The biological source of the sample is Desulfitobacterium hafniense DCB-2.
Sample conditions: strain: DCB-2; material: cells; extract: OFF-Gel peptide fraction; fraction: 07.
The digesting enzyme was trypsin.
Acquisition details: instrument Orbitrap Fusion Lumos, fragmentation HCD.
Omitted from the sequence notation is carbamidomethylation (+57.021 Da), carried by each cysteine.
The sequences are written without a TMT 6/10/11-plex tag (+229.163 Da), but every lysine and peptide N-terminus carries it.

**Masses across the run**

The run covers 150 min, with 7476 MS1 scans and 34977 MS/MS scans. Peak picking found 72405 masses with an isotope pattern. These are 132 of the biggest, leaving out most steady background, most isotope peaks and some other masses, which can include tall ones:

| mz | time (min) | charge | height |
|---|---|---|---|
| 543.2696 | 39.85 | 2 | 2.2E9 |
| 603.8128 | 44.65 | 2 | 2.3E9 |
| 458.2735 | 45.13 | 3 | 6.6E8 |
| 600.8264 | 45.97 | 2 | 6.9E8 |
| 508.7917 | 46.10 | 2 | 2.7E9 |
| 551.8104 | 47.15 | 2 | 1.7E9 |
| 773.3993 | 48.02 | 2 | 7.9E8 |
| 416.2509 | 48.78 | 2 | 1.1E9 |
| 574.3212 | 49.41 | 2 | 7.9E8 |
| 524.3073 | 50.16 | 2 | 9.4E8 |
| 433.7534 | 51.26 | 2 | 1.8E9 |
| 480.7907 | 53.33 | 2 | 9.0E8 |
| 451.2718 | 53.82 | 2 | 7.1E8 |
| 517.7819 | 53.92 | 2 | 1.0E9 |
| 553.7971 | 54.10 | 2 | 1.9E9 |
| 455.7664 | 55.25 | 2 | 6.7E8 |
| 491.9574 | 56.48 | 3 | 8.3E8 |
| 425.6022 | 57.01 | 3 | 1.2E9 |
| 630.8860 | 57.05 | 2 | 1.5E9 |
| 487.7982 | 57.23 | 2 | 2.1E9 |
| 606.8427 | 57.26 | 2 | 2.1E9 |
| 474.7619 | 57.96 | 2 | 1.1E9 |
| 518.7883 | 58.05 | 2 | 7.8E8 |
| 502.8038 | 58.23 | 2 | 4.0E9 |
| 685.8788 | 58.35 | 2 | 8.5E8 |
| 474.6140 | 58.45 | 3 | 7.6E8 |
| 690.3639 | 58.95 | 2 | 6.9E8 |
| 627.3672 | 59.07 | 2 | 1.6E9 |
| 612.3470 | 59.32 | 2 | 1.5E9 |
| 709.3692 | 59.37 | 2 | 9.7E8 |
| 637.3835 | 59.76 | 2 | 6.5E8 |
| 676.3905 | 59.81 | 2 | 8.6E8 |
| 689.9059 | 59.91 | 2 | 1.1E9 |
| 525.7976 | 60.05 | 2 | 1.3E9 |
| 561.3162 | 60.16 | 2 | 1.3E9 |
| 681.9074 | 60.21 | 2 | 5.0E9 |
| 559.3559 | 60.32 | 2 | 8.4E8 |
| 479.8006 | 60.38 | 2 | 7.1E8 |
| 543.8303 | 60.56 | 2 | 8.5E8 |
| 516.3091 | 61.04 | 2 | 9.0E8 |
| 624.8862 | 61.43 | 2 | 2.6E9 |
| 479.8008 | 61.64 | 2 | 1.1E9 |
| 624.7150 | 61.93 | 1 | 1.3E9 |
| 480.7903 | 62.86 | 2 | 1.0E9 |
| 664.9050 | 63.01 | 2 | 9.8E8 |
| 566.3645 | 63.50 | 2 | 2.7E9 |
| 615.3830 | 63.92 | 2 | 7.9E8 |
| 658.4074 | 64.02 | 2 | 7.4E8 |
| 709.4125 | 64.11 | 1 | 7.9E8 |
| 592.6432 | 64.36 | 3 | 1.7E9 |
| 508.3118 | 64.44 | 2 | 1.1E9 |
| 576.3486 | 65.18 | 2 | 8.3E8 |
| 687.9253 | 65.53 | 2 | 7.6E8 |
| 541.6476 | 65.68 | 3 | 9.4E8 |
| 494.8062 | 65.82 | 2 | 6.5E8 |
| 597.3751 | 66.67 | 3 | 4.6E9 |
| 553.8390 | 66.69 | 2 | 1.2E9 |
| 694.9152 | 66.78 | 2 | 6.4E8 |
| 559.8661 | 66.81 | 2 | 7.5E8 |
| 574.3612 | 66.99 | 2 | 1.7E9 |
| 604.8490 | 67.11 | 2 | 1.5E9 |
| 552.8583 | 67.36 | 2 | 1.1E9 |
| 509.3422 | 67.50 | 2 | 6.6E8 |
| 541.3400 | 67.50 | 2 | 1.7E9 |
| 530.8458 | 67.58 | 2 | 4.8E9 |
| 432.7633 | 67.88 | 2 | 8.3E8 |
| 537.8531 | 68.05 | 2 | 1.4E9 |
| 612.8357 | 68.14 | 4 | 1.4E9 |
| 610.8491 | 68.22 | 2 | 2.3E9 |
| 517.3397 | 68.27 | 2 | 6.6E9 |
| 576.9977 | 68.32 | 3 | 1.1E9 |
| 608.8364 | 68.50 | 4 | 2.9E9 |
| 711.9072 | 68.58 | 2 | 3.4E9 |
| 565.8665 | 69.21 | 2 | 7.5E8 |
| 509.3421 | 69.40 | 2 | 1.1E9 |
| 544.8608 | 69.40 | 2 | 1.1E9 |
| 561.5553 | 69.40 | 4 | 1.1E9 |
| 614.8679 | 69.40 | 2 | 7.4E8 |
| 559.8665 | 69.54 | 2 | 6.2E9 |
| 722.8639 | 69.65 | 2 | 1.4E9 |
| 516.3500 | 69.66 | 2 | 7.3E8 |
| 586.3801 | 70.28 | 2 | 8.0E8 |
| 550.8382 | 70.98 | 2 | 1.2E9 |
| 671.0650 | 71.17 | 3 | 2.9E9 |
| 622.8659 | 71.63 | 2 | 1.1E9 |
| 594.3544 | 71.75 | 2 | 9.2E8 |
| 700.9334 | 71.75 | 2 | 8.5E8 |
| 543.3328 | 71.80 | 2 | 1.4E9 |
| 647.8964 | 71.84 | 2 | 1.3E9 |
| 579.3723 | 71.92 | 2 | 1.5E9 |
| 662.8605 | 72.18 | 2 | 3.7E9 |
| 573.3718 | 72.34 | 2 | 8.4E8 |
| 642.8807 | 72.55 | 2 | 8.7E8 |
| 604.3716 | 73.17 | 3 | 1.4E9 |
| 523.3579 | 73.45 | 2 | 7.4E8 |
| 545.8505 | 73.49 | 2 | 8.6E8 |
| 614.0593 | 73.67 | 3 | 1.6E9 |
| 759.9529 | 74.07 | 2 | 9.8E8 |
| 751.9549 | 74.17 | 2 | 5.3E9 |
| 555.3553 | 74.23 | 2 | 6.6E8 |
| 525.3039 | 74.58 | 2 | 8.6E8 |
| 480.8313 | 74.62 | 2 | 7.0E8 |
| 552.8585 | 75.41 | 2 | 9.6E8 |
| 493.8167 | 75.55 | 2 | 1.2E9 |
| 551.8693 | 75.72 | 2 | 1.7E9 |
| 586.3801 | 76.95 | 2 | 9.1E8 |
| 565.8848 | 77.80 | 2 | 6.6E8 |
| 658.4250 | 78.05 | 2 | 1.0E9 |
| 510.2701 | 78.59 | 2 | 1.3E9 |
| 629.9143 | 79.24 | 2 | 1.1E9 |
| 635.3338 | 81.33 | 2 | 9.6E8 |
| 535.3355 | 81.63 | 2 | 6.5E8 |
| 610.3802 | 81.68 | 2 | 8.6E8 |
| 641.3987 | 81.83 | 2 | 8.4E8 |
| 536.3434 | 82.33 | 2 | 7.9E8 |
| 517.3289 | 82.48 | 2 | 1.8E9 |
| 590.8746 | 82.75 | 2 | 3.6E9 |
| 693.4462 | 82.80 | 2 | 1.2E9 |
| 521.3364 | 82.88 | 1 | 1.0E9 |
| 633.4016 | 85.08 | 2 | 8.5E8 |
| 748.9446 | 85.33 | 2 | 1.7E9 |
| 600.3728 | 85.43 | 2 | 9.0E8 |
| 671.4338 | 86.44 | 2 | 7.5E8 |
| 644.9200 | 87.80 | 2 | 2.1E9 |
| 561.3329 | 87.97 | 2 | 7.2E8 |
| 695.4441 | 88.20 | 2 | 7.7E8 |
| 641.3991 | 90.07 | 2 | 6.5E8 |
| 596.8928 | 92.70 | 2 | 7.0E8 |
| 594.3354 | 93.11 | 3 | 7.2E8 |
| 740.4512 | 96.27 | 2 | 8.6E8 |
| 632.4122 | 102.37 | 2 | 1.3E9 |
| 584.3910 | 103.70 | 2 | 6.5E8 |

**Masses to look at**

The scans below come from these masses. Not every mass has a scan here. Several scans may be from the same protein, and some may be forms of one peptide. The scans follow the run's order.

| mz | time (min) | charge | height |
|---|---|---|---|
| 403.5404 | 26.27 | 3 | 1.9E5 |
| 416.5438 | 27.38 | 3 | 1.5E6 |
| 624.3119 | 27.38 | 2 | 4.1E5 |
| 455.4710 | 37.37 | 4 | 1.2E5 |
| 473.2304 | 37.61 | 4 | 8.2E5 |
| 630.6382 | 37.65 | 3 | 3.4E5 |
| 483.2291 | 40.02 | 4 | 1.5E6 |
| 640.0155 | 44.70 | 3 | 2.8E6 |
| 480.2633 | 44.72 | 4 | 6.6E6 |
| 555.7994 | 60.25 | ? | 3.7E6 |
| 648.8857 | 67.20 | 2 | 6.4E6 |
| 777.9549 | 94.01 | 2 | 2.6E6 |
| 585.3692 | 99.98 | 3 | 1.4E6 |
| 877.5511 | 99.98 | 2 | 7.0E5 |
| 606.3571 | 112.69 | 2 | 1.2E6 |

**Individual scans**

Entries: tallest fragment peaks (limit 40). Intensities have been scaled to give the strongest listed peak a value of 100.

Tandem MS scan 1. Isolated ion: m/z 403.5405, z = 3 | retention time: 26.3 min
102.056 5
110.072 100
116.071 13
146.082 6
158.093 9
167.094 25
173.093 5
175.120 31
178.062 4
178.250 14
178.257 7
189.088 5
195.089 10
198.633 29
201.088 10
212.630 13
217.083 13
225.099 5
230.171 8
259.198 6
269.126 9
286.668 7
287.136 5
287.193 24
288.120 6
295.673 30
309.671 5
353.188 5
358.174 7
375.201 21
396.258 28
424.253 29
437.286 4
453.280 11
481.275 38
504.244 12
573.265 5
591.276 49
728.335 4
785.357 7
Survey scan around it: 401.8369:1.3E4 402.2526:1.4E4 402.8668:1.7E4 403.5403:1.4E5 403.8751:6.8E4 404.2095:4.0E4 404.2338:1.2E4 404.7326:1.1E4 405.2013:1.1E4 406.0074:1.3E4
Fragment assignments: 110.072: imm(H) | 591.276: y5 | 481.275: b3 | 175.120: y1 | 424.253: b2 | 396.258: a2 | 167.094: HG-CO internal | 287.193: b1 | 375.201: y3 | 217.083: SE internal | 212.630: b2²⁺ | 504.244: y4 | 453.280: a3 | 201.088: EA internal | 195.089: HG internal | 158.093: y1-NH3 | 230.171: cleaved tag | 785.357: y7 | 358.174: y3-NH3 | 288.120: SEA internal | 259.198: a1 | 173.093: EA-CO internal | 287.136: y2-NH3 | 309.671: b4²⁺ | 225.099: HS internal | 573.265: y5-H2O | 353.188: b5²⁺ | 189.088: SE-CO internal | 102.056: imm(E) | 728.335: y6
Best hit: GHGHSEAER
Confidence: near certain, 99%

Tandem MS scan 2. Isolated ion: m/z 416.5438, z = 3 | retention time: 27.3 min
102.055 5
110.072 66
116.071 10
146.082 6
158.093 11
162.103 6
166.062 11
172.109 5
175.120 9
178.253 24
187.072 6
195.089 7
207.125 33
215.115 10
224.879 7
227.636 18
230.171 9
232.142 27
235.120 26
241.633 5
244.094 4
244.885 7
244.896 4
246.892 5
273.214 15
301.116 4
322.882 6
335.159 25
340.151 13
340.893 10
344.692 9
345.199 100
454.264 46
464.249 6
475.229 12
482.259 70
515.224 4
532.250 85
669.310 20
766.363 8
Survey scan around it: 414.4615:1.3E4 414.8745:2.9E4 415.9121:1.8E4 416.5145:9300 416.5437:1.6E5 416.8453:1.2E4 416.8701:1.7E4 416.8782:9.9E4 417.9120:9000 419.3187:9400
Fragment assignments: 345.199: b1 | 532.250: y6 | 482.259: b2 | 110.072: imm(H) | 454.264: a2 | 207.125: HP-CO internal | 232.142: y2 | 235.120: HP internal | 335.159: y7²⁺ | 669.310: y7 | 475.229: y5 | 158.093: y1-NH3 | 215.115: y2-NH3 | 175.120: y1 | 230.171: cleaved tag | 766.363: y8 | 195.089: HG internal | 464.249: b2-H2O | 187.072: GE internal | 241.633: b2²⁺ | 102.055: imm(E) | 244.094: GGE internal | 301.116: GGGE internal | 515.224: y6-NH3
Best hit: DHPHGGGEGR
Confidence: near certain, 99%

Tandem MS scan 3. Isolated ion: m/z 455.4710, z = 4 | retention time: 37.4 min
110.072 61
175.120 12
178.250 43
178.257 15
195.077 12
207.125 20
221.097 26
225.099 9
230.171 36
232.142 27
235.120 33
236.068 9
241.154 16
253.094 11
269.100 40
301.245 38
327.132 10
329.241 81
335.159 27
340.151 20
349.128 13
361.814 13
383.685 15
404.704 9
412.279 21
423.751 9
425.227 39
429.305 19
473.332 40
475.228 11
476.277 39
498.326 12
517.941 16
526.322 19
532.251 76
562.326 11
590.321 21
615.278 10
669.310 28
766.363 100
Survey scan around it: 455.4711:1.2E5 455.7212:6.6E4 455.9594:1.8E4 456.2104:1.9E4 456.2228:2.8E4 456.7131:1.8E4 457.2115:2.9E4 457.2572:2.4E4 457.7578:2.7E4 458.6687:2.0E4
Compared with scan 2, this peptide measures about 571.25 Da heavier. The peaks in common include that scan's y1, y2, y5, y6, y7, y7²⁺ and y8.
Fragment assignments: 766.363: y8 | 329.241: b1 | 532.251: y6 | 110.072: imm(H) | 476.277: b2 | 301.245: a1 | 230.171: cleaved tag | 235.120: HP internal | 669.310: y7 | 232.142: y2 | 335.159: y7²⁺ | 412.279: b2-CH4SO | 590.321: b3 | 207.125: HP-CO internal | 340.151: y10³⁺ | 526.322: b3-CH4SO | 383.685: y8²⁺ | 175.120: y1 | 562.326: a3 | 253.094: DH internal | 475.228: y5 | 615.278: y12²⁺ | 327.132: PND internal | 225.099: DH-CO internal
Best hit: VM(+15.99)NPNDHPHGGGEGR
Confidence: near certain, 99%

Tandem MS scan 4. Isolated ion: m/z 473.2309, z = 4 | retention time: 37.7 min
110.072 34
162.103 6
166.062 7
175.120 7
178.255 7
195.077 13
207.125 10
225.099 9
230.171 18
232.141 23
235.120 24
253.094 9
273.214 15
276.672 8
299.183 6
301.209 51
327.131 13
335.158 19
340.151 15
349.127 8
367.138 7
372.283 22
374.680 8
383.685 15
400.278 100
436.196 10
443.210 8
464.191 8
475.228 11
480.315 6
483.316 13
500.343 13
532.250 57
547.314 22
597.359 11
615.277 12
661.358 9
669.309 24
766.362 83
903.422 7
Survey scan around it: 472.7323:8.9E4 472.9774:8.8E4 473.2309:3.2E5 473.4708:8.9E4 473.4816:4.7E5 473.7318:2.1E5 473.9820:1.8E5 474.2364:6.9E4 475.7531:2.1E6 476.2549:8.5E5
Compared with scan 3, this peptide measures about 71.04 Da heavier. The peaks in common include scan 3's y5, y6, y7, y7²⁺, y8, y8²⁺, y10³⁺ and y12²⁺. Shifted by that mass: that scan's b1 to 400.278 (b2 here), b2 to 547.314 (b3 here), b3 to 661.358 (b4 here).
Fragment assignments: 400.278: b2 | 766.362: y8 | 532.250: y6 | 301.209: b1 | 110.072: imm(H) | 235.120: HP internal | 669.309: y7 | 232.141: y2 | 372.283: a2 | 547.314: b3 | 335.158: y7²⁺ | 230.171: cleaved tag | 383.685: y8²⁺ | 340.151: y10³⁺ | 273.214: a1 | 483.316: b3-CH4SO | 327.131: PND internal | 615.277: y12²⁺ | 475.228: y5 | 597.359: b4-CH4SO | 207.125: HP-CO internal | 253.094: DH internal | 225.099: DH-CO internal | 661.358: b4 | 443.210: y9-H2O²⁺ | 464.191: PNDH internal | 374.680: y8-H2O²⁺ | 175.120: y1 | 903.422: y9 | 367.138: NDH internal
Best hit: AVM(+15.99)NPNDHPHGGGEGR
Confidence: near certain, 99%

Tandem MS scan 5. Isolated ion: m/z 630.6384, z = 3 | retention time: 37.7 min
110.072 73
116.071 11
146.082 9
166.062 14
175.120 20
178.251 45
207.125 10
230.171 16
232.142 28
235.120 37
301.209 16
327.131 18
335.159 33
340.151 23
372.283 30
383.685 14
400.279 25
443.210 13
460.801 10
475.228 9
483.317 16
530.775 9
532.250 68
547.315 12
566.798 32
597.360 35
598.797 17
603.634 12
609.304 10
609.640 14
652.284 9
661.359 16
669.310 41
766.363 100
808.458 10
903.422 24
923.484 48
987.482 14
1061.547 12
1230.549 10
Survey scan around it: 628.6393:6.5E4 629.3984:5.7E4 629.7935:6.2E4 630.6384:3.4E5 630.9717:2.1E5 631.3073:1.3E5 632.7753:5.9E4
Same neutral mass as scan 4, at another charge and at about the same time. The peaks in common include that scan's y2, y5, y6, y7, y7²⁺, y8, y8²⁺ and y9.
Fragment assignments: 766.363: y8 | 110.072: imm(H) | 532.250: y6 | 923.484: b7-CH4SO | 669.310: y7 | 235.120: HP internal | 597.360: b4-CH4SO | 335.159: y7²⁺ | 372.283: a2 | 232.142: y2 | 400.279: b2 | 903.422: y9 | 175.120: y1 | 327.131: PND internal | 301.209: b1 | 483.317: b3-CH4SO | 230.171: cleaved tag | 661.359: b4 | 987.482: b7 | 609.640: precursor-CH4SO³⁺+i | 383.685: y8²⁺ | 443.210: y9-H2O²⁺ | 547.315: b3 | 207.125: HP-CO internal | 609.304: precursor-CH4SO³⁺ | 808.458: b6-CH4SO | 475.228: y5 | 652.284: y7-NH3
Best hit: AVM(+15.99)NPNDHPHGGGEGR
Confidence: near certain, 99%

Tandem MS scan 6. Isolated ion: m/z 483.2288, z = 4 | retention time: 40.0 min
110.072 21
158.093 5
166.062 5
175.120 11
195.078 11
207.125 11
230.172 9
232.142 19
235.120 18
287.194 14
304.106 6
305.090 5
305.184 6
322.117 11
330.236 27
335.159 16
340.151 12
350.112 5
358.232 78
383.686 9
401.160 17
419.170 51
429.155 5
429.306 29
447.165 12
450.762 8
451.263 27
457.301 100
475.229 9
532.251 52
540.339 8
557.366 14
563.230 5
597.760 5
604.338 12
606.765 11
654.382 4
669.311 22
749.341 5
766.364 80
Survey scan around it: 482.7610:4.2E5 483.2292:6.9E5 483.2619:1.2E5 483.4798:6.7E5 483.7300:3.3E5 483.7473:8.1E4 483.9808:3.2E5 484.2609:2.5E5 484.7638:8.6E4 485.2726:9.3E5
Relative to scan 4, the neutral mass is about 39.99 Da heavier. Recurring here: scan 4's y2, y5, y6, y7, y7²⁺, y8, y8²⁺ and y10³⁺.
Fragment assignments: 457.301: b3 | 766.364: y8 | 358.232: b2 | 532.251: y6 | 429.306: a3 | 330.236: a2 | 669.311: y7 | 110.072: imm(H) | 232.142: y2 | 235.120: HP internal | 335.159: y7²⁺ | 287.194: b1 | 340.151: y10³⁺ | 604.338: b4 | 447.165: PN(-17.03)DH internal | 606.765: y12²⁺ | 195.078: PN(-17.03) internal | 175.120: y1 | 207.125: HP-CO internal | 230.172: cleaved tag | 383.686: y8²⁺ | 475.229: y5 | 540.339: b4-CH4SO | 158.093: y1-NH3 | 350.112: N(-17.03)DH internal | 749.341: y8-NH3 | 597.760: y12-H2O²⁺ | 654.382: b5-CH4SO
Best hit: GAVM(+15.99)NPN(-17.03)DHPHGGGEGR
Confidence: toss-up, 60%
Other candidates: GAVM(+15.99)N(-17.03)PNDHPHGGGEGR (long shot, 10%); other (long shot, 30%)
These differ only in where the modification sits.

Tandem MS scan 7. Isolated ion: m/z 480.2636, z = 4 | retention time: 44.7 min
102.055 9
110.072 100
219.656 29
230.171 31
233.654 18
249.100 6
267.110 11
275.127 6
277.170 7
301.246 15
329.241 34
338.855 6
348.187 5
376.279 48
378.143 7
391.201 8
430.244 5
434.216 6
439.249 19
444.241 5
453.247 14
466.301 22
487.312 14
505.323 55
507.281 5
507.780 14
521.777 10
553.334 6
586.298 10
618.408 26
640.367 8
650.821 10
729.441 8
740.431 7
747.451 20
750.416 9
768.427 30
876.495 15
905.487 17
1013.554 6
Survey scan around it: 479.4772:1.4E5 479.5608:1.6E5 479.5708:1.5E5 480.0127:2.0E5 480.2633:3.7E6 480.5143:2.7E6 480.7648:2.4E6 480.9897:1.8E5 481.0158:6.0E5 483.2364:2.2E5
Fragment assignments: 110.072: imm(H) | 505.323: y2 | 376.279: y1 | 329.241: b1 | 230.171: cleaved tag | 768.427: b5 | 618.408: y3 | 466.301: b2 | 747.451: y4 | 233.654: b2²⁺ | 905.487: b6 | 876.495: y5 | 301.246: a1 | 453.247: b6²⁺ | 487.312: y2-H2O | 267.110: HE internal | 650.821: b9²⁺ | 586.298: b8²⁺ | 521.777: b7²⁺ | 102.055: imm(E) | 750.416: b5-H2O | 391.201: b8³⁺ | 729.441: y4-H2O | 640.367: b4 | 740.431: a5 | 277.170: b3²⁺ | 249.100: HE-H2O internal | 1013.554: y6 | 275.127: HH internal | 434.216: b9³⁺ | 553.334: b3 | 444.241: b6-H2O²⁺ | 348.187: b7³⁺ | 507.281: y6²⁺
Best hit: VHSSQHHEELEK
Confidence: near certain, 99%

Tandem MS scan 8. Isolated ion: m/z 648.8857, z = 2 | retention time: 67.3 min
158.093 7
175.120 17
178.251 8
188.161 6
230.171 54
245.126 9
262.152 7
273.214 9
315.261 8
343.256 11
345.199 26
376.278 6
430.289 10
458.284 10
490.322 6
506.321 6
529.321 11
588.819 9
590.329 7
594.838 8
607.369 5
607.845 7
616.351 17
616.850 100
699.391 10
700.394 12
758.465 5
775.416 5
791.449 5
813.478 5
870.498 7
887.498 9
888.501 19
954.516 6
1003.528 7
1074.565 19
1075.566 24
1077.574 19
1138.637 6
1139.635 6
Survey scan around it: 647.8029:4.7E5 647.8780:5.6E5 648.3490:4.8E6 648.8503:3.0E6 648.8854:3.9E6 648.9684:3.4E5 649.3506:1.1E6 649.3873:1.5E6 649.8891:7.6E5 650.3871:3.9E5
Fragment assignments: 230.171: cleaved tag | 343.256: b1 | 315.261: a1 | 506.321: b2 | 376.278: y1 | 954.516: y6 | 490.322: y2 | 791.449: y5 | 607.369: b3
Best hit: LYTAENK
Confidence: very likely, 90%

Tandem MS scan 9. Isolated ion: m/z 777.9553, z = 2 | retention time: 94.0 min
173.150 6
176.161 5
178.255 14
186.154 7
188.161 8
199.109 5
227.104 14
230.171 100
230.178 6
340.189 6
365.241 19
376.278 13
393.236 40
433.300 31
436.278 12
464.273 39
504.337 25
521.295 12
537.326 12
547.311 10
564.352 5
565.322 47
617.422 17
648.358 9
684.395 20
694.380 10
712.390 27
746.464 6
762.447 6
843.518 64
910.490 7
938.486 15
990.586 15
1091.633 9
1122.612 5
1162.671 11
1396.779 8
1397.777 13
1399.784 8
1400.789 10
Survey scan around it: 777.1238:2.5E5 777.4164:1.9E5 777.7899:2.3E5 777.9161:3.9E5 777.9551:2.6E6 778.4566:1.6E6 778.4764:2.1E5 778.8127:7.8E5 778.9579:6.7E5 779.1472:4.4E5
Fragment assignments: 230.171: cleaved tag | 843.518: y6 | 565.322: b3 | 393.236: b1 | 464.273: b2 | 433.300: y2 | 712.390: b4 | 504.337: y3 | 684.395: a4 | 365.241: a1 | 617.422: y4 | 938.486: b6 | 990.586: y7 | 227.104: PE internal | 376.278: y1 | 436.278: a2 | 537.326: a3 | 1162.671: y9 | 547.311: b3-H2O | 694.380: b4-H2O | 1091.633: y8 | 910.490: a6 | 340.189: PEL internal | 746.464: y5 | 199.109: PE-CO internal | 1122.612: b8
Best hit: YATFPELAGK
Confidence: near certain, 99%

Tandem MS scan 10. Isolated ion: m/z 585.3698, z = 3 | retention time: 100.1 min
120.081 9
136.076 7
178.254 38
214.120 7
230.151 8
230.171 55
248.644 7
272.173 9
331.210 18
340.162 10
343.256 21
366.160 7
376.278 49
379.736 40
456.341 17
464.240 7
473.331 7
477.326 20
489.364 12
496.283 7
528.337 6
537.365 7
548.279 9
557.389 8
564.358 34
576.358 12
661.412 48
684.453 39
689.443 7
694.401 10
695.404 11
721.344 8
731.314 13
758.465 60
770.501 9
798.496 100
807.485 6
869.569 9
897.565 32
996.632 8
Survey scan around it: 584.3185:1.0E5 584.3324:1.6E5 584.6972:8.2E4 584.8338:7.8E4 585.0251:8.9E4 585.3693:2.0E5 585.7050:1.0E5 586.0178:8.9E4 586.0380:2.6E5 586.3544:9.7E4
Fragment assignments: 798.496: b5 | 758.465: y5 | 230.171: cleaved tag | 376.278: y1 | 661.412: y4 | 379.736: y5²⁺ | 684.453: b4 | 564.358: y3 | 897.565: b6 | 343.256: b1 | 477.326: y2 | 331.210: y4²⁺ | 456.341: b2 | 576.358: y9-H2O²⁺ | 770.501: a5 | 869.569: a6 | 996.632: b7 | 557.389: a3 | 214.120: VN internal
Best hit: LLEVNVVPPSTK
Confidence: near certain, 99%

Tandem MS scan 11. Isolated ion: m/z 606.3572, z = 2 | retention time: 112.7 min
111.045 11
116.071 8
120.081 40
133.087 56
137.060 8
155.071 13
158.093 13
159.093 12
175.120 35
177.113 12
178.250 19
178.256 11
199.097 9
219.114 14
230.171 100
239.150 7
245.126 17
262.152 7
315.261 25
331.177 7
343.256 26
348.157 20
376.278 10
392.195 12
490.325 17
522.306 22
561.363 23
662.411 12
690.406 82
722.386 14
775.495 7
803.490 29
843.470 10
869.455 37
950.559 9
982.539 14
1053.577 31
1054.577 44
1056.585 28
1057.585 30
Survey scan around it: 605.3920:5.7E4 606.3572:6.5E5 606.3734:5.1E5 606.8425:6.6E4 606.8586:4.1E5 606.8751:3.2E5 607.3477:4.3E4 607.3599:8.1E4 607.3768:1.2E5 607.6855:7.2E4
Fragment assignments: 230.171: cleaved tag | 690.406: b4 | 120.081: imm(F) | 869.455: y7 | 175.120: y1 | 803.490: b5 | 343.256: b1 | 315.261: a1 | 561.363: b3 | 522.306: y4 | 348.157: FAE internal | 490.325: b2 | 245.126: y2-NH3 | 219.114: FA internal | 722.386: y6 | 158.093: y1-NH3 | 392.195: y3-NH3 | 662.411: a4 | 950.559: b6 | 775.495: a5 | 262.152: y2
Best hit: IFAEIFSR
Confidence: near certain, 99%

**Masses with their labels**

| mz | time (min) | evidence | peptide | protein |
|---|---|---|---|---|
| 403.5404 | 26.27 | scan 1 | GHGHSEAER | Acylglycerol lipase (B8G1R8) |
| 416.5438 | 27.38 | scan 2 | DHPHGGGEGR | rplB |
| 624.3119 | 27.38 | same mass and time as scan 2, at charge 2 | DHPHGGGEGR | rplB |
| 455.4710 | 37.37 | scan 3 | VM(+15.99)NPNDHPHGGGEGR | rplB |
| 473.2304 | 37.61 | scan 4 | AVM(+15.99)NPNDHPHGGGEGR | rplB |
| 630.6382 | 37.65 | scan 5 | AVM(+15.99)NPNDHPHGGGEGR | rplB |
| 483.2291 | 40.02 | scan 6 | GAVM(+15.99)NPN(-17.03)DHPHGGGEGR (uncertain) | rplB, if the peptide is right |
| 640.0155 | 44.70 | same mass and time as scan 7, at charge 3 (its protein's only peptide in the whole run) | VHSSQHHEELEK | t-SNARE coiled-coil homology domain-containing protein (B8FRE1) (rests on one peptide) |
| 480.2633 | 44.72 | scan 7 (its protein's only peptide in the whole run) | VHSSQHHEELEK | t-SNARE coiled-coil homology domain-containing protein (B8FRE1) (rests on one peptide) |
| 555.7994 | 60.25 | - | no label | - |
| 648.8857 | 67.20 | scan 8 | LYTAENK | Transcriptional regulator, GntR family (B8FPD0) |
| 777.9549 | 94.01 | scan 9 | YATFPELAGK | Transcriptional regulator, GntR family (B8FPD0) |
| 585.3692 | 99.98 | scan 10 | LLEVNVVPPSTK | Transcriptional regulator, GntR family (B8FPD0) |
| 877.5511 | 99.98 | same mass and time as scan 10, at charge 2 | LLEVNVVPPSTK | Transcriptional regulator, GntR family (B8FPD0) |
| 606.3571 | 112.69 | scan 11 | IFAEIFSR | Acylglycerol lipase (B8G1R8) |

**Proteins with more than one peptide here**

- Scans 1 and 11: 2 peptides of Acylglycerol lipase (Dhaf_0374, B8G1R8). These scans cover residues 64-72 and 234-241 of its 279 residues.
- Scans 2, 3, 4 and 5: 3 peptides of Large ribosomal subunit protein uL2 (rplB, B8G1W9). These scans cover residues 223-238 of its 276 residues. Scan 6 may belong here too.
- Scans 8, 9 and 10: 3 peptides of Transcriptional regulator, GntR family (Dhaf_1606, B8FPD0). These scans cover residues 95-106, 155-164 and 205-211 of its 241 residues.